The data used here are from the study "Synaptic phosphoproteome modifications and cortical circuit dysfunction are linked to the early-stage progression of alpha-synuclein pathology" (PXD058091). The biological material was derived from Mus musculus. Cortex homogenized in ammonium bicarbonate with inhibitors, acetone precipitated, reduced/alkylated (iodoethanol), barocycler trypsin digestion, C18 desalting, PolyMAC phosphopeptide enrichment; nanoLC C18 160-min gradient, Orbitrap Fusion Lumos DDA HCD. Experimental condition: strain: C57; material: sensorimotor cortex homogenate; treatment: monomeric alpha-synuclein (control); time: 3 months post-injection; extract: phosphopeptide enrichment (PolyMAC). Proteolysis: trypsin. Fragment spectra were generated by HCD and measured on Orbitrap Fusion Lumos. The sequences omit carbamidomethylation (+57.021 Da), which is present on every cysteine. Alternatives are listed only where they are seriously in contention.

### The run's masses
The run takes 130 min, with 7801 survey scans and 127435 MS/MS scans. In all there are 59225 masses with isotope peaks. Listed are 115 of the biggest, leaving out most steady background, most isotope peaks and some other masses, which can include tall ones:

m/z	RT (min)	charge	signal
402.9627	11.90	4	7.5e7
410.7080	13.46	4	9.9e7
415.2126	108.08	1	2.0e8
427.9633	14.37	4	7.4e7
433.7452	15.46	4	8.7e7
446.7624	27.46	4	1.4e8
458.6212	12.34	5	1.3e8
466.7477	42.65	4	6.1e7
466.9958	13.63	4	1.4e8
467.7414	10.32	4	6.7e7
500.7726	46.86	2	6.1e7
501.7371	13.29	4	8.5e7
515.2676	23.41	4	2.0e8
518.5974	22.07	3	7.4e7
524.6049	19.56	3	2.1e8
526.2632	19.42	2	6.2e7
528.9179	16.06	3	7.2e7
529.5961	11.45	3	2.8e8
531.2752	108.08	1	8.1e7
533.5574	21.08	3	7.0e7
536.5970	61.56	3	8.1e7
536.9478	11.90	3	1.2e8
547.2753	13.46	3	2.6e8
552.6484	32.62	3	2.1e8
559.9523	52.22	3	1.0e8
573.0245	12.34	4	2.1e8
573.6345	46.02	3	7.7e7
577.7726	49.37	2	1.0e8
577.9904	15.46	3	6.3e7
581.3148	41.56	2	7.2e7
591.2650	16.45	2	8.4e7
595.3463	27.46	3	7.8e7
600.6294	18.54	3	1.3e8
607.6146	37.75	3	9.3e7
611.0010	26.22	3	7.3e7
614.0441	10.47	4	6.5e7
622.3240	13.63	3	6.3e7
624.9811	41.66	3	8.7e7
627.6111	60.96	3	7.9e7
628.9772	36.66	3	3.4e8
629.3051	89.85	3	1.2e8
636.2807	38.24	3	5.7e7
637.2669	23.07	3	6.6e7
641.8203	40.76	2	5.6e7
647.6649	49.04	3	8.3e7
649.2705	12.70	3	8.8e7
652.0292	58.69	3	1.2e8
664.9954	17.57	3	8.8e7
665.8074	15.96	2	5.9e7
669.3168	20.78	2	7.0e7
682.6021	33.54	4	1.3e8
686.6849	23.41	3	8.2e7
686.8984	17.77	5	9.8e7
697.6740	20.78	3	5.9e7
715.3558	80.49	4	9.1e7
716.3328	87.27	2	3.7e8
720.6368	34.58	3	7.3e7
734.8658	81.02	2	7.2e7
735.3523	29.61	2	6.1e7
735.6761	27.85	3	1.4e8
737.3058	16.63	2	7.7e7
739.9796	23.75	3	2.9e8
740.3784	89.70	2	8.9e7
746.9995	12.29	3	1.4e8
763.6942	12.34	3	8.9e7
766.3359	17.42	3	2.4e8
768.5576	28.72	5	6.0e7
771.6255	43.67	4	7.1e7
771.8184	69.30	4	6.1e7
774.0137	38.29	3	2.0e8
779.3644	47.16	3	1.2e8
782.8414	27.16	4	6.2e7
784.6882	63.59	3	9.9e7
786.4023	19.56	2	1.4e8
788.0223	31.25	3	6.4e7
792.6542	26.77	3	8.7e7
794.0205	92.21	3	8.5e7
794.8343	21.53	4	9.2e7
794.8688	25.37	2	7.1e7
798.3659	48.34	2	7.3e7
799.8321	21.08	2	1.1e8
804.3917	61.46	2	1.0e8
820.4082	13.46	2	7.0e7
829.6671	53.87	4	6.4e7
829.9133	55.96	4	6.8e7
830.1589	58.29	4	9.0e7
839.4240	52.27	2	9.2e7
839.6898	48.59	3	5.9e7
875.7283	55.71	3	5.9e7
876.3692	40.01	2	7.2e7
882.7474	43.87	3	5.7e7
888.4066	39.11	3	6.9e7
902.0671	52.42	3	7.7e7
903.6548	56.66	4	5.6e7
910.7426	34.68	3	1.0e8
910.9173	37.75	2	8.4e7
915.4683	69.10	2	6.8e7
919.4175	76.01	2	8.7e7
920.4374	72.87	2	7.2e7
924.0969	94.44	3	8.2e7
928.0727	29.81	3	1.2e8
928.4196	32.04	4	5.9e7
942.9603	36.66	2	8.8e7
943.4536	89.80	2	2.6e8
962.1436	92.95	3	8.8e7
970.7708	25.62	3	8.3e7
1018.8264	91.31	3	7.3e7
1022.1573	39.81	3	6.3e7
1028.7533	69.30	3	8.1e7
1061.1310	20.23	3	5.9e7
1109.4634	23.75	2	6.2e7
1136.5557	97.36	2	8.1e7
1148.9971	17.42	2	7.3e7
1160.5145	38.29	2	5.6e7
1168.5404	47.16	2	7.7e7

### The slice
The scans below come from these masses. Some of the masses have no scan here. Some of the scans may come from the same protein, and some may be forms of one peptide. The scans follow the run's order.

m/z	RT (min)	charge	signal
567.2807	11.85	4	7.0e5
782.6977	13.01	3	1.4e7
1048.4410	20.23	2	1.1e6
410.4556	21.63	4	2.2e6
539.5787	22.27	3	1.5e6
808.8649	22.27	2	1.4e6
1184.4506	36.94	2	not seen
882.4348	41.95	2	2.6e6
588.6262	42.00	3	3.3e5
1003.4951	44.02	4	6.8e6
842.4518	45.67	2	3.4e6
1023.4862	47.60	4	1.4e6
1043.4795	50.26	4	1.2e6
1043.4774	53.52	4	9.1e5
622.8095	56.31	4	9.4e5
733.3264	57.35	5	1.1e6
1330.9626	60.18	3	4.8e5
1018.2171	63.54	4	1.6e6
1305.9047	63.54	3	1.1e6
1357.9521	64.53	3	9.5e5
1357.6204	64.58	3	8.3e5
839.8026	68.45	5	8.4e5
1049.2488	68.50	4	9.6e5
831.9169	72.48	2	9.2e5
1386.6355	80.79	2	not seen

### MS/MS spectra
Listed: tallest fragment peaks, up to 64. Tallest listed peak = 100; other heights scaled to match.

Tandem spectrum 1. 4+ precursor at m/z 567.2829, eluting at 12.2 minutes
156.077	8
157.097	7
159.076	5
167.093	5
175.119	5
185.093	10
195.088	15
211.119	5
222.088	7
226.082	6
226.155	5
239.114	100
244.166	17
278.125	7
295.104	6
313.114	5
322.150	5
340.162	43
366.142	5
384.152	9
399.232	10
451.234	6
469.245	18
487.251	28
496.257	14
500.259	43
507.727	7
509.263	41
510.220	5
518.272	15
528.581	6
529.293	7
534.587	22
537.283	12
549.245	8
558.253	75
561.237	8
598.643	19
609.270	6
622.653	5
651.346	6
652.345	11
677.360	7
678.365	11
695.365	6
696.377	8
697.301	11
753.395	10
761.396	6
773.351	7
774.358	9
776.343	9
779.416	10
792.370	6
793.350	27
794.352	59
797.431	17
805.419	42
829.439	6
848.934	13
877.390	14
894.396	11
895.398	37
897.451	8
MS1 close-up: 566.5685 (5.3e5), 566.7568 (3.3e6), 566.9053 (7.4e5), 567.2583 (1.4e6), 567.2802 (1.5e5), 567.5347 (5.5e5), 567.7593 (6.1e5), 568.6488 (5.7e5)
Ion assignments: 829.439 (y(7)); 805.419 (y(15)^2); 537.283 (y(15)^3); 848.934 (y(16)^2 +S); 897.451 (y(17)^2 +P); 598.643 (y(17)^3); 226.082 (b(2)-H2O); 313.114 (b(3)-H2O); 384.152 (b(4)-H2O); 793.350 (b(9)-H2O)
Proposed sequence: ENSAAPSPGRPQSASPAKEEQK (60%)
Protein: Paralemmin-1 (Palm, Q9Z0P4), if the peptide is right

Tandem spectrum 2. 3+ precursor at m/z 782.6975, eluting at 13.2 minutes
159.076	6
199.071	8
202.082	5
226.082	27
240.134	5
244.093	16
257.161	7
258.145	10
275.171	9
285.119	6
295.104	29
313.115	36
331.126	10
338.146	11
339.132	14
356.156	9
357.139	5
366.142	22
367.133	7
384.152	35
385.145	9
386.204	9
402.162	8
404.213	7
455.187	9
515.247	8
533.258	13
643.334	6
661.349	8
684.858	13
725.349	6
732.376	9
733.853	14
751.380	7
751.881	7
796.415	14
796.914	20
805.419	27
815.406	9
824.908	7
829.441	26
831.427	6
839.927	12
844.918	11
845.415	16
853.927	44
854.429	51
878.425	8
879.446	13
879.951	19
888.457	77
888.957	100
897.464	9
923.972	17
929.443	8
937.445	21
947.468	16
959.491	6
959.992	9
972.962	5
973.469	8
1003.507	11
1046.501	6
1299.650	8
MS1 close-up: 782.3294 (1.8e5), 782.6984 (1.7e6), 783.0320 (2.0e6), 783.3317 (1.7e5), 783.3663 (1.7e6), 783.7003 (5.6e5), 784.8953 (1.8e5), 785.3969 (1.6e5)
Ion assignments: 275.171 (y(2) +QK); 404.213 (y(3) +E); 533.258 (y(4) +E); 661.349 (y(5) +K); 829.441 (y(7) +PA); 1299.650 (y(12)); 805.419 (y(15)^2 +PGR); 937.445 (y(17)^2 +PS(ph)); 972.962 (y(18)^2 +A); 244.093 (b(2) +EN); 331.126 (b(3) +S); 402.162 (b(4) +A); 257.161 (y(2)-H2O); 258.145 (y(2)-NH3); 386.204 (y(3)-H2O); 515.247 (y(4)-H2O); 643.334 (y(5)-H2O); 796.415 (y(15)-H2O^2); 839.927 (y(16)-H3PO4^2); 888.457 (y(17)-H3PO4^2); 923.972 (y(18)-H3PO4^2); 959.491 (y(19)-H3PO4^2); 226.082 (b(2)-H2O); 313.115 (b(3)-H2O); 384.152 (b(4)-H2O); 455.187 (b(5)-H2O); 1046.501 (b(11)-H3PO4); 159.076 (internal SA); 202.082 (internal NS); 240.134 (internal AAP); 796.914 (y(15)-H2O^2+i); 888.957 (y(17)-H3PO4^2+i); 959.992 (y(19)-H3PO4^2+i); 973.469 (y(18)^2+i)
Proposed sequence: ENSAAPS(ph)PGRPQSASPAKEEQK (45%); or ENSAAPSPGRPQSAS(ph)PAKEEQK (40%); or ENSAAPSPGRPQS(ph)ASPAKEEQK (10%)
Protein: Paralemmin-1 (Palm, Q9Z0P4)

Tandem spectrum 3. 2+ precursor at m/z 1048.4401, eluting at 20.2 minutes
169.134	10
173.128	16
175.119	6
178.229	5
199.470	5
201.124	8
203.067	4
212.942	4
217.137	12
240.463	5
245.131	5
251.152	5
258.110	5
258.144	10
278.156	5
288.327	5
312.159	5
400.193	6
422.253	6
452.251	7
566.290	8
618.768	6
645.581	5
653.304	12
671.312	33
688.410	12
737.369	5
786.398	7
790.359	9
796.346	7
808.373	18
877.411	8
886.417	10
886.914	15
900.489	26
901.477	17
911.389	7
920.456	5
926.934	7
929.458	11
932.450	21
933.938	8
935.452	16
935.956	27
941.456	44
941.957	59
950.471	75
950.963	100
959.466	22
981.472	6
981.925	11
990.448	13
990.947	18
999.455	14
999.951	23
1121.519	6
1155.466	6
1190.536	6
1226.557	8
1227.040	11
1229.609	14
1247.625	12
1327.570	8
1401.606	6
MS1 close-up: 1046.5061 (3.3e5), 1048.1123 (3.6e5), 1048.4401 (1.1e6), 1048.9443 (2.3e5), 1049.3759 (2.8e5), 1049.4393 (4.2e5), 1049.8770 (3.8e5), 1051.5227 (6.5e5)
Ion assignments: 278.156 (y(2) +MK); 808.373 (y(8)); 1327.570 (y(12)); 400.193 (b(3) +ENR); 1121.519 (b(9)); 790.359 (y(8)-H2O); 1229.609 (y(12)-H3PO4); 671.312 (b(6)-H3PO4); 1190.536 (b(10)-H3PO4); 1401.606 (b(13)-H3PO4); 999.455 (prec-H3PO4^2); 999.951 (prec-H3PO4^2+i)
Proposed sequence: ENRTST(ph)PVRS(ph)PGGSTMMK (40%); or ENRTS(ph)TPVRS(ph)PGGSTMMK (25%); or ENRT(ph)STPVRS(ph)PGGSTMMK (20%)
Protein: Paralemmin-1 (Palm, Q9Z0P4)

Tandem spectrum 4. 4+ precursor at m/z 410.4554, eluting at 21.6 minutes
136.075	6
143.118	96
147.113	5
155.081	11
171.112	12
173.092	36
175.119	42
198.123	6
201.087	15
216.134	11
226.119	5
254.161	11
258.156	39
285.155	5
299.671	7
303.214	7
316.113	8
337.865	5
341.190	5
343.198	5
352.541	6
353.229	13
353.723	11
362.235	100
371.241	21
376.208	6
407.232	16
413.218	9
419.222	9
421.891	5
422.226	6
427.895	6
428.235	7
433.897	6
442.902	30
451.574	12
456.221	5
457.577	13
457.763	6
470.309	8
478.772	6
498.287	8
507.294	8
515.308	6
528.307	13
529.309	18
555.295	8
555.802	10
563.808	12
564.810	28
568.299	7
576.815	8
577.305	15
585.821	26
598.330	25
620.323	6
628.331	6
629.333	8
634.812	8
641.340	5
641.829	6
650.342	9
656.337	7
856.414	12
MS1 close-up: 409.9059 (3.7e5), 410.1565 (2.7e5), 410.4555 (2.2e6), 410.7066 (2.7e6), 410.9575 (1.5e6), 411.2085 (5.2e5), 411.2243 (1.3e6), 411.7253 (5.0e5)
Ion assignments: 175.119 (y(1) +R); 515.308 (y(4) +PSR); 258.156 (y(4)^2); 577.305 (y(9)^2); 634.812 (y(10)^2 +D); 171.112 (b(2) +GL); 498.287 (y(4)-NH3); 299.671 (y(5)-H3PO4^2); 478.772 (y(8)-H3PO4^2); 528.307 (y(9)-H3PO4^2); 568.299 (y(9)-H2O^2); 585.821 (y(10)-H3PO4^2); 650.342 (y(11)-H3PO4^2); 143.118 (a(2)); 316.113 (internal AED)
Proposed sequence: GLAEDVTRTT(ph)PSRR (65%); or GLAEDVT(ph)RTTPSRR (20%); or GLAEDVTRT(ph)TPSRR (10%)
Protein: Paralemmin-1 (Palm, Q9Z0P4)

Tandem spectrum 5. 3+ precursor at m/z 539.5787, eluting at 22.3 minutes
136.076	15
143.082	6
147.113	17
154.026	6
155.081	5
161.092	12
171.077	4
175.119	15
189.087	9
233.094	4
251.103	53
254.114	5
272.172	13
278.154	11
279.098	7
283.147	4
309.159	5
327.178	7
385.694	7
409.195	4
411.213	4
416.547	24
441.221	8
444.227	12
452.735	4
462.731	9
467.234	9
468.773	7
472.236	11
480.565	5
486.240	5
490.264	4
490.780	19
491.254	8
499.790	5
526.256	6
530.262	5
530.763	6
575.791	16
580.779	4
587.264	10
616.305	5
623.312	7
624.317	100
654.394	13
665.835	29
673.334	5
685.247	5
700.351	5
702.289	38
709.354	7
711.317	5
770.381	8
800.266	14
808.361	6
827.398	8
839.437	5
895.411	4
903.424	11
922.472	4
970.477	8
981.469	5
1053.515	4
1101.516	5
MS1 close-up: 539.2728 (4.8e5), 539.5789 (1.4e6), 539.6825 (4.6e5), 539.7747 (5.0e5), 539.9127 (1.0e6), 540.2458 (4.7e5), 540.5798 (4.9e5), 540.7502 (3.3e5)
Ion assignments: 147.113 (y(1) +K); 278.154 (y(2) +M); 409.195 (y(3) +M); 711.317 (y(7)); 895.411 (y(9) +SP); 526.256 (y(10)^2 +R); 575.791 (y(11)^2 +V); 624.317 (y(12)^2 +P); 416.547 (y(12)^3); 189.087 (b(2) +TS); 665.835 (y(13)-H3PO4^2); 709.354 (y(14)-H3PO4^2); 171.077 (b(2)-H2O); 922.472 (b(10)-H3PO4); 161.092 (a(2))
Proposed sequence: TST(ph)PVRSPGGSTMMK (98%)
Protein: Paralemmin-1 (Palm, Q9Z0P4)

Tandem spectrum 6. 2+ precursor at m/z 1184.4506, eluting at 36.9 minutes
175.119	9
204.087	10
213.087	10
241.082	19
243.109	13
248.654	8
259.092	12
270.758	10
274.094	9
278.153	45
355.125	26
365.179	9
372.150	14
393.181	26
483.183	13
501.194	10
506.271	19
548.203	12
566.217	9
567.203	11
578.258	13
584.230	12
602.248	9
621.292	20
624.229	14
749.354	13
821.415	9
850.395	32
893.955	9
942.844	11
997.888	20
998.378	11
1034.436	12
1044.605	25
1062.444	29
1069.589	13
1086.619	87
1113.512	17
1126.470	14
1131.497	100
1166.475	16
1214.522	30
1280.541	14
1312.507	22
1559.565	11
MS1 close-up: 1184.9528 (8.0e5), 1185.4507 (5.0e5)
Ion assignments: 278.153 (y(2) +MK); 393.181 (y(3) +D); 506.271 (y(4) +L); 621.292 (y(5) +D); 749.354 (y(6) +Q); 850.395 (y(7) +T); 998.378 (y(17)^2); 259.092 (b(2) +EE); 501.194 (b(4) +NQ); 602.248 (b(5) +T); 1034.436 (y(9)-H3PO4); 1131.497 (y(10)-H3PO4); 1312.507 (y(11)-H3PO4); 241.082 (b(2)-H2O); 355.125 (b(3)-H2O); 483.183 (b(4)-H2O); 584.230 (b(5)-H2O); 243.109 (internal NQ); 372.150 (internal ENQ)
Proposed sequence: EENQTGPTTT(ph)PS(ph)DTQDLDMK (90%)
Protein: Paralemmin-1 (Palm, Q9Z0P4)

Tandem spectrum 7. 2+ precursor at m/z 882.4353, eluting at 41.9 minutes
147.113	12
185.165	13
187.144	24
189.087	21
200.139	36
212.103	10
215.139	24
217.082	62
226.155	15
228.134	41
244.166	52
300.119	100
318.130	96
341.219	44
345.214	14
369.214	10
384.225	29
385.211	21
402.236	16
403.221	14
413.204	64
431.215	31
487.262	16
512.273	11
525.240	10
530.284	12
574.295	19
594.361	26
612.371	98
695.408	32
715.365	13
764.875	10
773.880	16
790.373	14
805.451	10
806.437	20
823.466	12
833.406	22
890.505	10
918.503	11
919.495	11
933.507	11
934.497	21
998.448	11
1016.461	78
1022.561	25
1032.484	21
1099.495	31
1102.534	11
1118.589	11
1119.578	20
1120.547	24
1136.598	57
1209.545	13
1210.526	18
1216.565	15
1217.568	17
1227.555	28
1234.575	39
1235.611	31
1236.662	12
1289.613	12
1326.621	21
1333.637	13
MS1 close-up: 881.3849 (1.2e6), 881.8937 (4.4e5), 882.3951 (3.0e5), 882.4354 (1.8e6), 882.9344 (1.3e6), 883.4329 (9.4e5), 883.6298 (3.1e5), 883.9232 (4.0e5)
Ion assignments: 147.113 (y(1) +K); 244.166 (y(2) +P); 345.214 (y(3) +T); 402.236 (y(4) +G); 612.371 (y(6) +PL); 1120.547 (y(10)); 1234.575 (y(11) +N); 217.082 (b(2) +SE); 318.130 (b(3) +T); 431.215 (b(4) +L); 530.284 (b(5) +V); 715.365 (b(7) +NA); 226.155 (y(2)-H2O); 384.225 (y(4)-H2O); 385.211 (y(4)-NH3); 594.361 (y(6)-H2O); 695.408 (y(7)-H3PO4); 823.466 (y(8)-H3PO4); 1032.484 (y(9)-NH3); 1022.561 (y(10)-H3PO4); 1102.534 (y(10)-H2O); 1136.598 (y(11)-H3PO4); 1216.565 (y(11)-H2O); 1217.568 (y(11)-NH3); 300.119 (b(3)-H2O); 413.204 (b(4)-H2O); 512.273 (b(5)-H2O); 189.087 (a(2)); 403.221 (a(4)); 187.144 (internal TL-CO); 215.139 (internal TL); 369.214 (internal PLGT)
Proposed sequence: SETLVNAQQT(ph)PLGTPK (99%)
Protein: Paralemmin-1 (Palm, Q9Z0P4)

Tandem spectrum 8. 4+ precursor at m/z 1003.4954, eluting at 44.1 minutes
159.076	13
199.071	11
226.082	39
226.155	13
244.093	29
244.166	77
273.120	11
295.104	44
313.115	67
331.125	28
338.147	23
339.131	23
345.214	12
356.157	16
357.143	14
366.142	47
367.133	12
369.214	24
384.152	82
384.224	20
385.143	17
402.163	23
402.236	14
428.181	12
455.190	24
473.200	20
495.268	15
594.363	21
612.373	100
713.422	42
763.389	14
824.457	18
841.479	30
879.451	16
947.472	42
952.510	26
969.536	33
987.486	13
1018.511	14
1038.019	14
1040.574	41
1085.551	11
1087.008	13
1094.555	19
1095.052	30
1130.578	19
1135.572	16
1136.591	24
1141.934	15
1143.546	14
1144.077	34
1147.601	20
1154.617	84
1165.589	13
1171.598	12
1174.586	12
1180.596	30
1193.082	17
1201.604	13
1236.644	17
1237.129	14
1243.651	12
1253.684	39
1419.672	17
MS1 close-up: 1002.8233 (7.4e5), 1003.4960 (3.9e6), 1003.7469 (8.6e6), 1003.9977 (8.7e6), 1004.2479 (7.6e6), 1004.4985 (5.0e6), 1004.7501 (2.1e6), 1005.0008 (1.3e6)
Ion assignments: 244.166 (y(2) +PK); 345.214 (y(3) +T); 402.236 (y(4) +G); 612.373 (y(6) +PL); 713.422 (y(7) +T); 841.479 (y(8) +Q); 969.536 (y(9) +Q); 1040.574 (y(10) +A); 1154.617 (y(11) +N); 1253.684 (y(12) +V); 244.093 (b(2) +EN); 331.125 (b(3) +S); 402.163 (b(4) +A); 473.200 (b(5) +A); 226.155 (y(2)-H2O); 384.224 (y(4)-H2O); 594.363 (y(6)-H2O); 824.457 (y(8)-NH3); 952.510 (y(9)-NH3); 226.082 (b(2)-H2O); 313.115 (b(3)-H2O); 384.152 (b(4)-H2O); 455.190 (b(5)-H2O); 1419.672 (b(15)-H3PO4); 159.076 (internal SA); 273.120 (internal NSA); 369.214 (internal TPLG)
Proposed sequence: ENSAAPS(ph)PGRPQSASPAKEEQKSETLVNAQQTPLGTPK (40%); or ENSAAPSPGRPQSAS(ph)PAKEEQKSETLVNAQQTPLGTPK (30%); or ENSAAPSPGRPQS(ph)ASPAKEEQKSETLVNAQQTPLGTPK (15%)
Protein: Paralemmin-1 (Palm, Q9Z0P4)

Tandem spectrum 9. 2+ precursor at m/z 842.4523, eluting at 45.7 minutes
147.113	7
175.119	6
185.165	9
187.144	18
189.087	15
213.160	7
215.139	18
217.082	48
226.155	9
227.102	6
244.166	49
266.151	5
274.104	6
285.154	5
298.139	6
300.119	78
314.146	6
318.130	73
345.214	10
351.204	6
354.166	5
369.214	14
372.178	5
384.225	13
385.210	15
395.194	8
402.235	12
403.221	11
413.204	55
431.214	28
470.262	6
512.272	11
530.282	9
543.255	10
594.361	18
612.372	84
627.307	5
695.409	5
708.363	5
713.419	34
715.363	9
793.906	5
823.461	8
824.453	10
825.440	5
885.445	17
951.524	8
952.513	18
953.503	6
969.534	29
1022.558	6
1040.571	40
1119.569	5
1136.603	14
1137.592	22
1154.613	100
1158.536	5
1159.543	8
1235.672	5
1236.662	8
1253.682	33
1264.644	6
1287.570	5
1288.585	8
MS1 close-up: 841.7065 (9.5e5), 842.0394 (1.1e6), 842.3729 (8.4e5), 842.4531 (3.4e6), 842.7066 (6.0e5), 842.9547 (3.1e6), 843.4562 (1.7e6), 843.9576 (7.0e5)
Against scan 7, this peptide measures about 79.97 Da lighter. The peaks in common include scan 7's b(4), b(5), b(7), y(1), y(2), y(3), y(4) and y(6). Shifted by that mass: scan 7's y(10) to 1040.571, y(11) to 1154.613.
Ion assignments: 147.113 (y(1) +K); 244.166 (y(2) +P); 345.214 (y(3) +T); 402.235 (y(4) +G); 612.372 (y(6) +PL); 713.419 (y(7) +T); 969.534 (y(9) +QQ); 1040.571 (y(10) +A); 1154.613 (y(11) +N); 1253.682 (y(12) +V); 217.082 (b(2) +SE); 318.130 (b(3) +T); 431.214 (b(4) +L); 530.282 (b(5) +V); 715.363 (b(7) +NA); 226.155 (y(2)-H2O); 384.225 (y(4)-H2O); 385.210 (y(4)-NH3); 594.361 (y(6)-H2O); 695.409 (y(7)-H2O); 823.461 (y(8)-H2O); 824.453 (y(8)-NH3); 951.524 (y(9)-H2O); 952.513 (y(9)-NH3); 1022.558 (y(10)-H2O); 1136.603 (y(11)-H2O); 1137.592 (y(11)-NH3); 1235.672 (y(12)-H2O); 1236.662 (y(12)-NH3); 300.119 (b(3)-H2O); 413.204 (b(4)-H2O); 512.272 (b(5)-H2O); 1264.644 (b(12)-H2O); 189.087 (a(2)); 403.221 (a(4)); 185.165 (internal LV-CO); 187.144 (internal TL-CO); 213.160 (internal LV); 215.139 (internal TL); 285.154 (internal VNA); 314.146 (internal NAQ); 369.214 (internal TPLG)
Proposed sequence: SETLVNAQQTPLGTPK (99%)
Protein: Paralemmin-1 (Palm, Q9Z0P4)

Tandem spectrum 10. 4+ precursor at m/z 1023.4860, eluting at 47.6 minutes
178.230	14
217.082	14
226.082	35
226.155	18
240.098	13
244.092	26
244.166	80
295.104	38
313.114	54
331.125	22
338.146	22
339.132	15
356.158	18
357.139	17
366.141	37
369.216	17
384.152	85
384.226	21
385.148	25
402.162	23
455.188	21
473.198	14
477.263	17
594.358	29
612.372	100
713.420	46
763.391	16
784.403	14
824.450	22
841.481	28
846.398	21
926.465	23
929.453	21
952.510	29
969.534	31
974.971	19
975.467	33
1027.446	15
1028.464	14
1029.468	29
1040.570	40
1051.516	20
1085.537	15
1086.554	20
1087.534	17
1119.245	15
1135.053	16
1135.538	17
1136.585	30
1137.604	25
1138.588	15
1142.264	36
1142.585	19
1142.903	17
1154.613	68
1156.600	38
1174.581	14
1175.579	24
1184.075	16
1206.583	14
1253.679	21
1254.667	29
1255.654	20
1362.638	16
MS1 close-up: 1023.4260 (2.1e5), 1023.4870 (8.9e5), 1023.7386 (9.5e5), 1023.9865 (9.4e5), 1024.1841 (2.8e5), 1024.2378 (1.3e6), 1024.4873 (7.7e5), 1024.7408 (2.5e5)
Ion assignments: 244.166 (y(2) +PK); 612.372 (y(6)); 713.420 (y(7) +T); 841.481 (y(8) +Q); 969.534 (y(9) +Q); 1040.570 (y(10) +A); 1154.613 (y(11) +N); 1253.679 (y(12) +V); 1086.554 (y(30)^3); 244.092 (b(2) +EN); 331.125 (b(3) +S); 402.162 (b(4) +A); 473.198 (b(5) +A); 226.155 (y(2)-H2O); 384.226 (y(4)-H2O); 594.358 (y(6)-H2O); 824.450 (y(8)-NH3); 952.510 (y(9)-NH3); 1137.604 (y(11)-NH3); 226.082 (b(2)-H2O); 313.114 (b(3)-H2O); 384.152 (b(4)-H2O); 455.188 (b(5)-H2O); 1027.446 (b(20)-H3PO4^2); 217.082 (internal SE); 369.216 (internal TPLG)
Proposed sequence: ENSAAPS(ph)PGRPQSAS(ph)PAKEEQKSETLVNAQQTPLGTPK (45%); or ENSAAPSPGRPQS(ph)AS(ph)PAKEEQKSETLVNAQQTPLGTPK (15%); or ENSAAPS(ph)PGRPQS(ph)ASPAKEEQKSETLVNAQQTPLGTPK (10%)
Protein: Paralemmin-1 (Palm, Q9Z0P4), if the peptide is right

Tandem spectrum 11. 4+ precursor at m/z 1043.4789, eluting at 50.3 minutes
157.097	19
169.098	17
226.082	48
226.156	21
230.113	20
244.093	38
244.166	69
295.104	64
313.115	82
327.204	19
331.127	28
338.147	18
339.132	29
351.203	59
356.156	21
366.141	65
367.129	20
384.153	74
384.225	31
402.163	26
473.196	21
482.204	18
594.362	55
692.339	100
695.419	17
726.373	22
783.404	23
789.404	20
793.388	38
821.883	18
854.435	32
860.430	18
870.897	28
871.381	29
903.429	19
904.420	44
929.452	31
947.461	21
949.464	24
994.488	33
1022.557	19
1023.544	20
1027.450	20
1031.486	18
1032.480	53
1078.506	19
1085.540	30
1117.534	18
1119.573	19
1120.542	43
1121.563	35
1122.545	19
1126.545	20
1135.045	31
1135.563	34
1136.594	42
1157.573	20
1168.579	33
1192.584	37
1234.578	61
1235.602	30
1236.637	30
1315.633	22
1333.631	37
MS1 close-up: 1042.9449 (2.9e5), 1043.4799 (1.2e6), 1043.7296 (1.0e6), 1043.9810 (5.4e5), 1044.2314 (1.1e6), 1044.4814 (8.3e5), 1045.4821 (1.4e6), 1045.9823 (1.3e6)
Ion assignments: 244.166 (y(2) +PK); 482.204 (y(4) +GT(ph)); 692.339 (y(6) +PL); 793.388 (y(7) +T); 1120.542 (y(10) +AQQ); 1234.578 (y(11) +N); 244.093 (b(2) +EN); 331.127 (b(3) +S); 402.163 (b(4) +A); 473.196 (b(5) +A); 226.156 (y(2)-H2O); 327.204 (y(3)-H3PO4); 384.225 (y(4)-H3PO4); 594.362 (y(6)-H3PO4); 903.429 (y(8)-H2O); 904.420 (y(8)-NH3); 1031.486 (y(9)-H2O); 1032.480 (y(9)-NH3); 1022.557 (y(10)-H3PO4); 1136.594 (y(11)-H3PO4); 1315.633 (y(12)-H2O); 226.082 (b(2)-H2O); 313.115 (b(3)-H2O); 384.153 (b(4)-H2O); 1027.450 (b(20)-H3PO4^2); 169.098 (internal AP); 230.113 (internal QT)
Proposed sequence: ENSAAPS(ph)PGRPQSAS(ph)PAKEEQKSETLVNAQQTPLGT(ph)PK (45%); or ENSAAPSPGRPQS(ph)AS(ph)PAKEEQKSETLVNAQQTPLGT(ph)PK (15%); or ENSAAPS(ph)PGRPQS(ph)ASPAKEEQKSETLVNAQQTPLGT(ph)PK (10%)
Protein: Paralemmin-1 (Palm, Q9Z0P4), if the peptide is right

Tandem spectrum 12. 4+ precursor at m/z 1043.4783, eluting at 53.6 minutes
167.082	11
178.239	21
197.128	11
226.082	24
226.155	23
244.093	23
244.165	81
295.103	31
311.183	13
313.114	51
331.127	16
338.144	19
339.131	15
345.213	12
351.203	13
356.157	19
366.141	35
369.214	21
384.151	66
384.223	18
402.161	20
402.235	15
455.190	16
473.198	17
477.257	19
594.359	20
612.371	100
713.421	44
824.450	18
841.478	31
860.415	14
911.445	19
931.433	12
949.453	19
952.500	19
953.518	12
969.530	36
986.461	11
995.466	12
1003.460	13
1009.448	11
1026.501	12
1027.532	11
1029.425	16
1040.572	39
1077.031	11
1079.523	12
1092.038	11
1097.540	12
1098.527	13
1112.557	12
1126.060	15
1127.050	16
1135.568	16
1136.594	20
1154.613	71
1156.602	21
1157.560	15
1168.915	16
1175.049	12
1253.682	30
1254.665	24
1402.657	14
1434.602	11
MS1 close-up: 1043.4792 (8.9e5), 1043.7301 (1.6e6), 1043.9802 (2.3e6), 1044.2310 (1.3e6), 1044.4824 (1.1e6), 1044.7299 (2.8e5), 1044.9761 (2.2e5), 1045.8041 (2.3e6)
Ion assignments: 244.165 (y(2) +PK); 345.213 (y(3) +T); 402.235 (y(4) +G); 612.371 (y(6) +PL); 713.421 (y(7) +T); 841.478 (y(8) +Q); 969.530 (y(9) +Q); 1040.572 (y(10) +A); 1154.613 (y(11) +N); 1253.682 (y(12) +V); 244.093 (b(2) +EN); 331.127 (b(3) +S); 402.161 (b(4) +A); 473.198 (b(5) +A); 226.155 (y(2)-H2O); 384.223 (y(4)-H2O); 594.359 (y(6)-H2O); 824.450 (y(8)-NH3); 952.500 (y(9)-NH3); 1136.594 (y(11)-H2O); 226.082 (b(2)-H2O); 313.114 (b(3)-H2O); 384.151 (b(4)-H2O); 455.190 (b(5)-H2O); 949.453 (b(10)-H3PO4); 1029.425 (b(10)-H2O); 311.183 (internal PGR); 369.214 (internal TPLG)
Proposed sequence: ENSAAPS(ph)PGRPQSAS(ph)PAKEEQKS(ph)ETLVNAQQTPLGTPK (25%); or ENSAAPS(ph)PGRPQS(ph)AS(ph)PAKEEQKSETLVNAQQTPLGTPK (25%); or ENSAAPS(ph)PGRPQSAS(ph)PAKEEQKSET(ph)LVNAQQTPLGTPK (10%); or ENSAAPS(ph)PGRPQSASPAKEEQKS(ph)ET(ph)LVNAQQTPLGTPK (10%)
Protein: Paralemmin-1 (Palm, Q9Z0P4), if the peptide is right

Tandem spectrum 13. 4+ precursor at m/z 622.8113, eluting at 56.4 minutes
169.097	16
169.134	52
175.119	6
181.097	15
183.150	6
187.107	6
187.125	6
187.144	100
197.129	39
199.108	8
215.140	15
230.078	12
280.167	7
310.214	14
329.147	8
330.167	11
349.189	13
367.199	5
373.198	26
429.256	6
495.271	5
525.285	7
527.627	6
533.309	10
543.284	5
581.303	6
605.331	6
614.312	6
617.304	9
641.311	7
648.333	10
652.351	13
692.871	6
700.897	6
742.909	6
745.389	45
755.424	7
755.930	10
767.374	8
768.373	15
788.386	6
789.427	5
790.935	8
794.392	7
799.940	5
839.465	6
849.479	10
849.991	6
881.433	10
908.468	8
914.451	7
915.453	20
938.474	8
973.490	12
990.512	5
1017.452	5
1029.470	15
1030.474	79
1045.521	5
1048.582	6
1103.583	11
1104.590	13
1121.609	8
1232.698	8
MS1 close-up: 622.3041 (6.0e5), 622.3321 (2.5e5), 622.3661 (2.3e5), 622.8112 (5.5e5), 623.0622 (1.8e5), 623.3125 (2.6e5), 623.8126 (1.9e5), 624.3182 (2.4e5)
Ion assignments: 533.309 (y(4)); 648.333 (y(5) +D); 745.389 (y(6) +P); 373.198 (y(6)^2); 652.351 (y(11)^2); 881.433 (y(15)^2); 973.490 (y(17)^2 +AI); 215.140 (b(2) +TL); 330.167 (b(3) +D); 543.284 (b(5) +NV); 614.312 (b(6) +A); 197.129 (b(2)-H2O); 187.144 (a(2)); 329.147 (internal DNV)
Proposed sequence: TLDNVAIAEEEKMEAVPDTERK (90%)
Protein: (E3-independent) E2 ubiquitin-conjugating enzyme UBE2O (Ube2o, Q6ZPJ3)

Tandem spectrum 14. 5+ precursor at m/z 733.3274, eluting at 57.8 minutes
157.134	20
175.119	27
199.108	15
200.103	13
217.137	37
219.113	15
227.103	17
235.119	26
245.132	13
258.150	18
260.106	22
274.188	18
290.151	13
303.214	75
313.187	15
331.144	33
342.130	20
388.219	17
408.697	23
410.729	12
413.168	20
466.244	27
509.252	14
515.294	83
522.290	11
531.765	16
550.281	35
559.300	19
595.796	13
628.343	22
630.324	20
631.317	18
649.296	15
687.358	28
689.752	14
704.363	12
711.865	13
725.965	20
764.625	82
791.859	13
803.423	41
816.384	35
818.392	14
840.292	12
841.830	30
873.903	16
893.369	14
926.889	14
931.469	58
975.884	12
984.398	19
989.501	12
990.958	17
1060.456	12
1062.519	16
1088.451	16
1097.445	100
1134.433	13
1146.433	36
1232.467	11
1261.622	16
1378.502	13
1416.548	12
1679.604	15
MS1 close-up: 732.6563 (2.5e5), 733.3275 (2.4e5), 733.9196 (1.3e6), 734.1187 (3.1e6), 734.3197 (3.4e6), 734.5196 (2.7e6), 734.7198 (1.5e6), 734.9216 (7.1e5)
Ion assignments: 175.119 (y(1) +R); 303.214 (y(2) +K); 515.294 (y(4) +PD); 258.150 (y(4)^2); 630.324 (y(5) +D); 245.132 (b(2) +ML); 550.281 (b(5) +PHA); 704.363 (b(7) +PG); 803.423 (b(8) +V); 466.244 (b(9)^2 +Q); 1062.519 (b(10) +M); 531.765 (b(10)^2); 595.796 (b(11)^2 +Q); 1261.622 (b(12) +A); 631.317 (b(12)^2); 217.137 (a(2)); 522.290 (a(5)); 313.187 (internal QAI); 331.144 (internal MQA); 342.130 (internal EDP); 559.300 (internal PHAPGV)
Proposed sequence: MLPHAPGVQMQAIP(ox)EDAIPEESGDEDEEDPDKR as its M+1 isotope (45%); or MLPHAPGVQMQAIPEDAIP(ox)EESGDEDEEDPDKR as its M+1 isotope (45%)
Protein: Histone deacetylase 1 (Hdac1, O09106)

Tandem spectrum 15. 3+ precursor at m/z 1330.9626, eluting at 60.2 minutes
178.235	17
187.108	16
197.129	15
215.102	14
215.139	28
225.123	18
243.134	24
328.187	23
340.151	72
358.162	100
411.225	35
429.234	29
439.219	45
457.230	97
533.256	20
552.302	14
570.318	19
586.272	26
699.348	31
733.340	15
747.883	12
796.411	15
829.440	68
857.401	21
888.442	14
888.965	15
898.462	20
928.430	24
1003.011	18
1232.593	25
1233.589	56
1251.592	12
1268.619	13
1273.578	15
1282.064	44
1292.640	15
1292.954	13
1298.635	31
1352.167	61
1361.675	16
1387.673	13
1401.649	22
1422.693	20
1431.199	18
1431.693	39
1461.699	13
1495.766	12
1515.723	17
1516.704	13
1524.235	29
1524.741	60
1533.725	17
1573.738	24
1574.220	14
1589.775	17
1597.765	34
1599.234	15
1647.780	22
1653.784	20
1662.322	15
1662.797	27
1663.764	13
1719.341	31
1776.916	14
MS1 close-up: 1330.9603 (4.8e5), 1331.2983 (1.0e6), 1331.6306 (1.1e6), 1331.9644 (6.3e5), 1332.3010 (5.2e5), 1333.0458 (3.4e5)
Ion assignments: 533.256 (y(4)); 829.440 (y(7) +PAK); 243.134 (b(2) +EI); 358.162 (b(3) +D); 457.230 (b(4) +V); 570.318 (b(5) +L); 699.348 (b(6) +E); 1516.704 (b(15)); 898.462 (y(8)-H2O); 1495.766 (y(14)-NH3); 747.883 (y(14)-H2O^2); 796.411 (y(15)-H2O^2); 888.442 (y(17)-H3PO4^2); 928.430 (y(17)-H2O^2); 1003.011 (y(20)-H3PO4^2); 1232.593 (y(24)-H3PO4^2); 1352.167 (y(27)-H3PO4^2); 1387.673 (y(28)-H3PO4^2); 1431.199 (y(29)-H3PO4^2); 1524.235 (y(31)-H3PO4^2); 1597.765 (y(32)-H3PO4^2); 225.123 (b(2)-H2O); 340.151 (b(3)-H2O); 439.219 (b(4)-H2O); 552.302 (b(5)-H2O); 215.139 (a(2)); 429.234 (a(4)); 187.108 (internal DV-CO); 215.102 (internal DV); 328.187 (internal IDV); 1431.693 (y(29)-H3PO4^2+i); 1524.741 (y(31)-H3PO4^2+i)
Proposed sequence: EIDVLEFGESAPAASKEN(deam)SAAPS(ph)PGRPQSASPAKEEQK (90%)
Protein: Paralemmin-1 (Palm, Q9Z0P4)

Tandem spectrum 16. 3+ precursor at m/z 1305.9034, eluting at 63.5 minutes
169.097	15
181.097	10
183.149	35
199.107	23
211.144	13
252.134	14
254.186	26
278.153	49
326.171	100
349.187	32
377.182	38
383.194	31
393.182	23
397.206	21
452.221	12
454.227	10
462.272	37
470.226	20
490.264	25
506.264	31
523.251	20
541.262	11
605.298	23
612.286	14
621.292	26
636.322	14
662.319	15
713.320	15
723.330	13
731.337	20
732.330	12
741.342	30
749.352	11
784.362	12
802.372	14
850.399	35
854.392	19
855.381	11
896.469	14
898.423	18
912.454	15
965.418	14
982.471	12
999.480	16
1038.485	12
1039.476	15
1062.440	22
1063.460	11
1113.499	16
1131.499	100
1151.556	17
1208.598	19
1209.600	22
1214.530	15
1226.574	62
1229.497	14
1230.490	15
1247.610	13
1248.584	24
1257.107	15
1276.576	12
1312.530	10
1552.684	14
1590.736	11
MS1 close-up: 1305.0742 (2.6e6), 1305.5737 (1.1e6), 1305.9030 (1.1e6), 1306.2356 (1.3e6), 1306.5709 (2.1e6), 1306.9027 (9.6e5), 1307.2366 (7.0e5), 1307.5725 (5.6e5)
Compared with scan 6, this peptide measures about 1547.80 Da heavier. The peaks in common include that scan's y(2), y(3), y(4), y(5), y(6) and y(7).
Ion assignments: 278.153 (y(2) +MK); 393.182 (y(3) +D); 506.264 (y(4) +L); 621.292 (y(5) +D); 749.352 (y(6) +Q); 850.399 (y(7) +T); 965.418 (y(8) +D); 1229.497 (y(10) +PS(ph)); 1038.485 (b(11)); 1151.556 (b(12) +L); 731.337 (y(6)-H2O); 732.330 (y(6)-NH3); 1131.499 (y(10)-H3PO4); 1312.530 (y(11)-H2O); 377.182 (b(4)-H2O); 490.264 (b(5)-H2O); 605.298 (b(6)-H2O); 662.319 (b(7)-H2O); 199.107 (a(2)); 326.171 (internal PLN(deam)); 383.194 (internal PLN(deam)G); 397.206 (internal APLN(deam)); 470.226 (internal PLN(deam)GS); 541.262 (internal PLN(deam)GSA); 1230.490 (y(10)+i)
Proposed sequence: EPAPLN(deam)GSAAELPAT(ph)KEENQTGPTTTPS(ph)DTQDLDMK (80%); or EPAPLNGSAAELPATKEENQTGPTTT(ph)PS(ph)DTQDLDMK as its M+1 isotope (5%)
Protein: Paralemmin-1 (Palm, Q9Z0P4)

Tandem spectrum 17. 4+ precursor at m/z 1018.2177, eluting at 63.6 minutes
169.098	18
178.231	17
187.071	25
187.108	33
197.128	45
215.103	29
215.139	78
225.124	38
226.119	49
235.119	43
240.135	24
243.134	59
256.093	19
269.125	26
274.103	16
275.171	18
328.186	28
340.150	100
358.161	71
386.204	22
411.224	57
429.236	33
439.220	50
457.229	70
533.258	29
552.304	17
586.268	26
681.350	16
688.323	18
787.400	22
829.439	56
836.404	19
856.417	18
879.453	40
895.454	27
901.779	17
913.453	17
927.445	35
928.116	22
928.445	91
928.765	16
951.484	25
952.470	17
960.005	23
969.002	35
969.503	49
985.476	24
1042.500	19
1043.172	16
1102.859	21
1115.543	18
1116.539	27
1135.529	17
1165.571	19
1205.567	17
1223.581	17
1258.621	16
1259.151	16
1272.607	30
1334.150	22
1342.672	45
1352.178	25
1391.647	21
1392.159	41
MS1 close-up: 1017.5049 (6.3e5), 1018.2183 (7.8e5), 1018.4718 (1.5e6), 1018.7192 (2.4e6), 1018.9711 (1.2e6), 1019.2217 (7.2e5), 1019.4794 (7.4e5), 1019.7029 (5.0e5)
Ion assignments: 275.171 (y(2) +QK); 533.258 (y(4) +EE); 829.439 (y(7) +PAK); 243.134 (b(2) +EI); 358.161 (b(3) +D); 457.229 (b(4) +V); 386.204 (y(3)-H2O); 969.503 (y(9)-H3PO4); 836.404 (y(15)-H2O^2); 928.445 (y(17)-H3PO4^2); 1391.647 (y(27)-H3PO4^2); 225.124 (b(2)-H2O); 340.150 (b(3)-H2O); 439.220 (b(4)-H2O); 552.304 (b(5)-H2O); 681.350 (b(6)-H2O); 215.139 (a(2)); 429.236 (a(4)); 240.135 (internal APA); 256.093 (internal GES-H2O); 274.103 (internal GES); 328.186 (internal IDV); 1392.159 (y(27)-H3PO4^2+i)
Proposed sequence: EIDVLEFGESAPAASKENSAAPS(ph)PGRPQSAS(ph)PAKEEQK (35%); or EIDVLEFGESAPAASKENSAAPSPGRPQS(ph)AS(ph)PAKEEQK (20%)
Protein: Paralemmin-1 (Palm, Q9Z0P4), if the peptide is right

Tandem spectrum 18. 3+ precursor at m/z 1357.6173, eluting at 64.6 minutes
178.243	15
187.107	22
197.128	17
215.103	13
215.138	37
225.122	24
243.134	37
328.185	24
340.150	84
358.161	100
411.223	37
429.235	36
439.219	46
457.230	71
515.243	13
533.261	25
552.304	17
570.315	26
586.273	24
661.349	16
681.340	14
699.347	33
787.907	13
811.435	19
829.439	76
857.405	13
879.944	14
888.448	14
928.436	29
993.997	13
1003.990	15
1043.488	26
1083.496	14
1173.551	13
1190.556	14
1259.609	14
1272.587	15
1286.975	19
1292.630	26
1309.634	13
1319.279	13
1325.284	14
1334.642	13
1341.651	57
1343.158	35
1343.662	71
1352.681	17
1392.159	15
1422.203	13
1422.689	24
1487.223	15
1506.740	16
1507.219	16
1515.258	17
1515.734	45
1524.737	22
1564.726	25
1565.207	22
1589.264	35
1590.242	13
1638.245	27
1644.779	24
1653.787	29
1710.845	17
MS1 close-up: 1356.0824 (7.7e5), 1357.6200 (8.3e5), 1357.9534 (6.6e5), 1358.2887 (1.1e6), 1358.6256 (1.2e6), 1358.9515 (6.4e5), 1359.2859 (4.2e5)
Ion assignments: 533.261 (y(4)); 661.349 (y(5) +K); 829.439 (y(7) +PA); 243.134 (b(2) +EI); 358.161 (b(3) +D); 457.230 (b(4) +V); 570.315 (b(5) +L); 699.347 (b(6) +E); 1190.556 (b(11)); 515.243 (y(4)-H2O); 811.435 (y(7)-H2O); 928.436 (y(17)-H3PO4^2); 1343.158 (y(26)-H3PO4^2); 225.122 (b(2)-H2O); 340.150 (b(3)-H2O); 439.219 (b(4)-H2O); 552.304 (b(5)-H2O); 681.340 (b(6)-H2O); 215.138 (a(2)); 429.235 (a(4)); 187.107 (internal DV-CO); 215.103 (internal DV); 328.185 (internal IDV); 1343.662 (y(26)-H3PO4^2+i)
Proposed sequence: EIDVLEFGESAPAASKENSAAPS(ph)PGRPQSAS(ph)PAKEEQK as its M+1 isotope (45%); or EIDVLEFGESAPAASKENSAAPSPGRPQS(ph)AS(ph)PAKEEQK as its M+1 isotope (15%); or EIDVLEFGESAPAASKENSAAPS(ph)PGRPQS(ph)ASPAKEEQK as its M+1 isotope (5%); or EIDVLEFGESAPAAS(ph)KENSAAPSPGRPQSAS(ph)PAKEEQK as its M+1 isotope (5%)
Protein: Paralemmin-1 (Palm, Q9Z0P4), if the peptide is right

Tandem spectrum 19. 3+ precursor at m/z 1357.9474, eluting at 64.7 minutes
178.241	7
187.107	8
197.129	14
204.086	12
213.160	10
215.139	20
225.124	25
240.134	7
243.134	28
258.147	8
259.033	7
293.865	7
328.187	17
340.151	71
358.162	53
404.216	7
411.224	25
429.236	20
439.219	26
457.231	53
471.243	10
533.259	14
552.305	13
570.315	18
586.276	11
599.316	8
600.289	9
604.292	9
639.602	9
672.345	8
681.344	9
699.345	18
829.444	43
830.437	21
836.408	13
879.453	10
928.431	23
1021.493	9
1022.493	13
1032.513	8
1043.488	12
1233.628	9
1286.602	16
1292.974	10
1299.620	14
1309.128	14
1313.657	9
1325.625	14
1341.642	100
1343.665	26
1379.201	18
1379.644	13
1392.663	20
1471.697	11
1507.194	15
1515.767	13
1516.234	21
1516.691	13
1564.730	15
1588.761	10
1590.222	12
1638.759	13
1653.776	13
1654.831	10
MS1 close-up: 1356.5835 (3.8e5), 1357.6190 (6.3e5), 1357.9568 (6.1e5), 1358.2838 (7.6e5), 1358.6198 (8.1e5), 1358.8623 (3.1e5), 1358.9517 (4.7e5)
Ion assignments: 404.216 (y(3) +EQK); 533.259 (y(4) +E); 829.444 (y(7) +PAK); 243.134 (b(2) +EI); 358.162 (b(3) +D); 457.231 (b(4) +V); 570.315 (b(5) +L); 258.147 (y(2)-NH3); 225.124 (b(2)-H2O); 340.151 (b(3)-H2O); 439.219 (b(4)-H2O); 552.305 (b(5)-H2O); 681.344 (b(6)-H2O); 215.139 (a(2)); 429.236 (a(4)); 213.160 (internal VL); 240.134 (internal APA); 328.187 (internal IDV)
Proposed sequence: EIDVLEFGESAPAASKENSAAPSPGRPQS(ph)AS(ph)PAKEEQK as its M+2 isotope (40%); or EIDVLEFGESAPAASKENSAAPS(ph)PGRPQSAS(ph)PAKEEQK as its M+2 isotope (35%); or EIDVLEFGESAPAASKENSAAPS(ph)PGRPQS(ph)ASPAKEEQK as its M+2 isotope (5%)
Protein: Paralemmin-1 (Palm, Q9Z0P4), if the peptide is right

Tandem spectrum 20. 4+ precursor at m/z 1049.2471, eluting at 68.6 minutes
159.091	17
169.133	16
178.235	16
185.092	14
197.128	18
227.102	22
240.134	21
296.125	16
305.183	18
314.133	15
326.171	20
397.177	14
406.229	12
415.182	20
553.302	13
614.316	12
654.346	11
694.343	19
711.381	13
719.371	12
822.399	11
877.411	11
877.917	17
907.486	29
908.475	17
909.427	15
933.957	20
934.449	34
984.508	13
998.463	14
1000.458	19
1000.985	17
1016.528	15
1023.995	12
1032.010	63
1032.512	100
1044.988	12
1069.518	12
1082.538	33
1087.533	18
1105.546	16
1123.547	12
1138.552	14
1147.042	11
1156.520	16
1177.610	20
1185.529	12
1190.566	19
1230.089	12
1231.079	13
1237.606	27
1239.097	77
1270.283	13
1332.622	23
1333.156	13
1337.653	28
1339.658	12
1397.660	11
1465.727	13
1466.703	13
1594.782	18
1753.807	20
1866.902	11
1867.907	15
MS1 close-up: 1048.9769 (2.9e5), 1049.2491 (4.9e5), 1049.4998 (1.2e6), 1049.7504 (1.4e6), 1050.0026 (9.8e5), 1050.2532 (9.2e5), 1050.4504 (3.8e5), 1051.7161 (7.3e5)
Ion assignments: 305.183 (y(3) +SAK); 406.229 (y(4) +T); 553.302 (y(5) +F); 654.346 (y(6) +T); 907.486 (y(9) +PGV); 1177.610 (y(12) +GGR); 1337.653 (y(13) +C); 1465.727 (y(14) +Q); 1753.807 (y(16) +CQ); 877.411 (y(16)^2); 1866.902 (y(17) +L); 933.957 (y(17)^2); 1032.010 (y(19)^2 +PV); 1082.538 (y(20)^2 +T); 1147.042 (y(21)^2 +E); 1190.566 (y(22)^2 +S); 1239.097 (y(23)^2 +P); 1237.606 (y(33)^3); 1138.552 (y(21)-NH3^2); 1230.089 (y(23)-H2O^2); 185.092 (b(3)-H2O^2); 694.343 (b(6)-H2O); 822.399 (b(7)-H2O); 909.427 (b(8)-H3PO4); 1105.546 (b(10)-H3PO4); 1185.529 (b(10)-H2O); 1044.988 (prec-NH3^4); 169.133 (internal PV-CO); 197.128 (internal PV); 227.102 (internal PE); 296.125 (internal PSE-H2O); 314.133 (internal PSE); 326.171 (internal PEV); 415.182 (internal PSET); 711.381 (internal PVKAEW); 159.091 (W immonium); 877.917 (y(16)^2+i); 1032.512 (y(19)^2+i); 1867.907 (y(17)+i)
Proposed sequence: EEKPEVQS(ph)PVKAEWPSETPVLCQQCGGRPGVTFTSAK (99%)
Protein: (E3-independent) E2 ubiquitin-conjugating enzyme UBE2O (Ube2o, Q6ZPJ3)

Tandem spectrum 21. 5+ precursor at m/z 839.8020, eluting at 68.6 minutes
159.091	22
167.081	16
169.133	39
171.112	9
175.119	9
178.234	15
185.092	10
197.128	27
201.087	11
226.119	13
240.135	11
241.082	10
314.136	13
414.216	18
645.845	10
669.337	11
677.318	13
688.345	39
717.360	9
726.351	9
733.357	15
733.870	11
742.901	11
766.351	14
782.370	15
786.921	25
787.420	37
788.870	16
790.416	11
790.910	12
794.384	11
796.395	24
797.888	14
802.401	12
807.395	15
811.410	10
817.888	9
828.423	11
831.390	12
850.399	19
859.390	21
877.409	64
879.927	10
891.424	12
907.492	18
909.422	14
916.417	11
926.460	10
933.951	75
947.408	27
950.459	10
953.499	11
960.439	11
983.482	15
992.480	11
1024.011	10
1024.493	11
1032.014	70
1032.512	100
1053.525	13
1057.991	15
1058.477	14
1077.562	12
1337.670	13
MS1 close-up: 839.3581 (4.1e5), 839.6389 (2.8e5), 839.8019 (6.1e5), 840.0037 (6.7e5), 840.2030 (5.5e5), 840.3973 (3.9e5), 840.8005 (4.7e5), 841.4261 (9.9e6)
Ion assignments: 907.492 (y(9)); 1337.670 (y(13)); 669.337 (y(13)^2); 733.357 (y(14)^2 +Q); 877.409 (y(16)^2 +CQ); 933.951 (y(17)^2 +L); 983.482 (y(18)^2 +V); 1032.014 (y(19)^2 +P); 688.345 (y(19)^3); 766.351 (b(13)^2); 859.390 (b(14)^2 +W); 788.870 (y(15)-NH3^2); 241.082 (b(2)-H2O); 185.092 (b(3)-H2O^2); 909.422 (b(8)-H3PO4); 717.360 (b(13)-H3PO4^2); 850.399 (b(14)-H2O^2); 314.136 (internal PSE); 159.091 (W immonium); 1032.512 (y(19)^2+i)
Proposed sequence: EEKPEVQS(ph)PVKAEWPSETPVLCQQCGGRPGVTFTSAK as its M+1 isotope (90%)
Protein: (E3-independent) E2 ubiquitin-conjugating enzyme UBE2O (Ube2o, Q6ZPJ3)

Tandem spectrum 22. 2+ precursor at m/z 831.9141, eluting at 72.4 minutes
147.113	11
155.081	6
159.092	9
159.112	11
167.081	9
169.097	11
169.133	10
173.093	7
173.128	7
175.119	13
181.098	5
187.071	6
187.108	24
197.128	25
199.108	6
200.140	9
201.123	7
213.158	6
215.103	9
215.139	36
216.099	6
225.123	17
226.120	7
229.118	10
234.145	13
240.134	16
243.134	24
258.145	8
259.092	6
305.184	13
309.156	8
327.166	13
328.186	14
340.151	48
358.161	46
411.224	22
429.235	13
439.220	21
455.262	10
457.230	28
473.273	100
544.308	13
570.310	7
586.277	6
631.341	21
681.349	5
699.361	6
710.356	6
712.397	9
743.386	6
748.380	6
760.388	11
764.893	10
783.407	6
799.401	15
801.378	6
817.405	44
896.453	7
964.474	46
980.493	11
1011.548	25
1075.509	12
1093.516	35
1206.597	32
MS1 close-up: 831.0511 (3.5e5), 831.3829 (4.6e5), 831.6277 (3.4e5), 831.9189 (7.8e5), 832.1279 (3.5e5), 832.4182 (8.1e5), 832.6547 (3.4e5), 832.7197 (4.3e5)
Against scan 15, the neutral mass is about 2328.05 Da lighter. The peaks in common include that scan's b(2), b(3), b(4), b(5) and b(6).
Ion assignments: 147.113 (y(1) +K); 234.145 (y(2) +S); 305.184 (y(3) +A); 473.273 (y(5) +PA); 544.308 (y(6) +A); 631.341 (y(7) +S); 760.388 (y(8) +E); 817.405 (y(9) +G); 964.474 (y(10) +F); 1093.516 (y(11) +E); 1206.597 (y(12) +L); 243.134 (b(2) +EI); 358.161 (b(3) +D); 457.230 (b(4) +V); 570.310 (b(5) +L); 699.361 (b(6) +E); 455.262 (y(5)-H2O); 799.401 (y(9)-H2O); 1075.509 (y(11)-H2O); 225.123 (b(2)-H2O); 340.151 (b(3)-H2O); 439.220 (b(4)-H2O); 681.349 (b(6)-H2O); 215.139 (a(2)); 429.235 (a(4)); 169.097 (internal AP); 187.071 (internal GE); 187.108 (internal DV-CO); 201.123 (internal ID-CO); 213.158 (internal VL); 215.103 (internal DV); 229.118 (internal ID); 240.134 (internal APA); 327.166 (internal SAPA); 328.186 (internal IDV)
Proposed sequence: EIDVLEFGESAPAASK (99%)
Protein: Paralemmin-1 (Palm, Q9Z0P4)

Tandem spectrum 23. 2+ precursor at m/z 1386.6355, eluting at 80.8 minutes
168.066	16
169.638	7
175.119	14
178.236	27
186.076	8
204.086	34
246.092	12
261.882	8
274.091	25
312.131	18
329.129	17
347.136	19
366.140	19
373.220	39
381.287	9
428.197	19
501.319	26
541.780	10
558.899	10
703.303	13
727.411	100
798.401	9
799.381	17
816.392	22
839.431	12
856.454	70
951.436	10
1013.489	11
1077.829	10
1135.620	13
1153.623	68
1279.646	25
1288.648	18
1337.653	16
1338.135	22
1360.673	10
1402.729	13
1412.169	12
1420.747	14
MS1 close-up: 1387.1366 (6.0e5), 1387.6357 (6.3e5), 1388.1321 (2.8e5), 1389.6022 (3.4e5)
Ion assignments: 175.119 (y(1) +R); 373.220 (y(3) +PT); 501.319 (y(4) +K); 727.411 (y(6) +PE); 856.454 (y(7) +E); 1153.623 (y(10) +PTV); 246.092 (b(2) +NM); 347.136 (b(3) +T); 703.303 (b(6) +VEQ); 816.392 (b(7) +L); 839.431 (y(7)-NH3); 1135.620 (y(10)-H2O); 1420.747 (y(13)-H3PO4); 329.129 (b(3)-H2O); 428.197 (b(4)-H2O); 1337.653 (prec-H3PO4^2)
Proposed sequence: NMTVEQLLTGS(ph)PTS(ph)PTVEPEKPTR (75%); or NMTVEQLLT(ph)GSPTS(ph)PTVEPEKPTR (10%)
Protein: (E3-independent) E2 ubiquitin-conjugating enzyme UBE2O (Ube2o, Q6ZPJ3)

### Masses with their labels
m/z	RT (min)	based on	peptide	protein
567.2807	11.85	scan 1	ENSAAPSPGRPQSASPAKEEQK (uncertain)	Palm, if the peptide is right
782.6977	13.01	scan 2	ENSAAPS(ph)PGRPQSASPAKEEQK (site uncertain)	Palm
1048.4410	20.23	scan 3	ENRTST(ph)PVRS(ph)PGGSTMMK (site uncertain)	Palm
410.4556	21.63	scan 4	GLAEDVTRTT(ph)PSRR (site uncertain)	Palm
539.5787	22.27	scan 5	TST(ph)PVRSPGGSTMMK	Palm
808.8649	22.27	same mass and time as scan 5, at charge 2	TST(ph)PVRSPGGSTMMK	Palm
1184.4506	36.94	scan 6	EENQTGPTTT(ph)PS(ph)DTQDLDMK	Palm
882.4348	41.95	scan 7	SETLVNAQQT(ph)PLGTPK	Palm
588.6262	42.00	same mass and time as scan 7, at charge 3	SETLVNAQQT(ph)PLGTPK	Palm
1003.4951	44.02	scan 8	ENSAAPS(ph)PGRPQSASPAKEEQKSETLVNAQQTPLGTPK (site uncertain)	Palm
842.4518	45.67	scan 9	SETLVNAQQTPLGTPK	Palm
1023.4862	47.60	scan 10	ENSAAPS(ph)PGRPQSAS(ph)PAKEEQKSETLVNAQQTPLGTPK (only a guess)	Palm, if the peptide is right
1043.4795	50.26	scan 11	ENSAAPS(ph)PGRPQSAS(ph)PAKEEQKSETLVNAQQTPLGT(ph)PK (only a guess)	Palm, if the peptide is right
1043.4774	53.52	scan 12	ENSAAPS(ph)PGRPQSAS(ph)PAKEEQKS(ph)ETLVNAQQTPLGTPK (only a guess)	Palm, if the peptide is right
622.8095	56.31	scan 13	TLDNVAIAEEEKMEAVPDTERK	Ube2o
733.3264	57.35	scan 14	MLPHAPGVQMQAIP(ox)EDAIPEESGDEDEEDPDKR as its M+1 isotope (site uncertain)	Hdac1
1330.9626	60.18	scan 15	EIDVLEFGESAPAASKEN(deam)SAAPS(ph)PGRPQSASPAKEEQK	Palm
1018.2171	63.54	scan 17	EIDVLEFGESAPAASKENSAAPS(ph)PGRPQSAS(ph)PAKEEQK (only a guess)	Palm, if the peptide is right
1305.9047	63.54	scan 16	EPAPLN(deam)GSAAELPAT(ph)KEENQTGPTTTPS(ph)DTQDLDMK (modification uncertain)	Palm
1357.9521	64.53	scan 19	EIDVLEFGESAPAASKENSAAPSPGRPQS(ph)AS(ph)PAKEEQK as its M+2 isotope (only a guess)	Palm, if the peptide is right
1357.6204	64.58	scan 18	EIDVLEFGESAPAASKENSAAPS(ph)PGRPQSAS(ph)PAKEEQK as its M+1 isotope (only a guess)	Palm, if the peptide is right
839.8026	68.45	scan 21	EEKPEVQS(ph)PVKAEWPSETPVLCQQCGGRPGVTFTSAK as its M+1 isotope	Ube2o
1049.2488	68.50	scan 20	EEKPEVQS(ph)PVKAEWPSETPVLCQQCGGRPGVTFTSAK	Ube2o
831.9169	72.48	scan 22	EIDVLEFGESAPAASK	Palm
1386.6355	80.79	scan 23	NMTVEQLLTGS(ph)PTS(ph)PTVEPEKPTR (site uncertain)	Ube2o

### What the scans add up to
- Scans 2, 3, 4, 5, 6, 7, 8, 9, 15, 16 and 22: 10 peptides of Paralemmin-1 (Palm, Q9Z0P4). These scans cover residues 94-165, 257-270 and 338-373 of its 383 residues. Scans 1, 10, 11, 12, 17, 18 and 19 may belong here too.
- Scans 13, 20, 21 and 23: 3 peptides of (E3-independent) E2 ubiquitin-conjugating enzyme UBE2O (Ube2o, Q6ZPJ3). These scans cover residues 823-846 and 864-922 of its 1288 residues.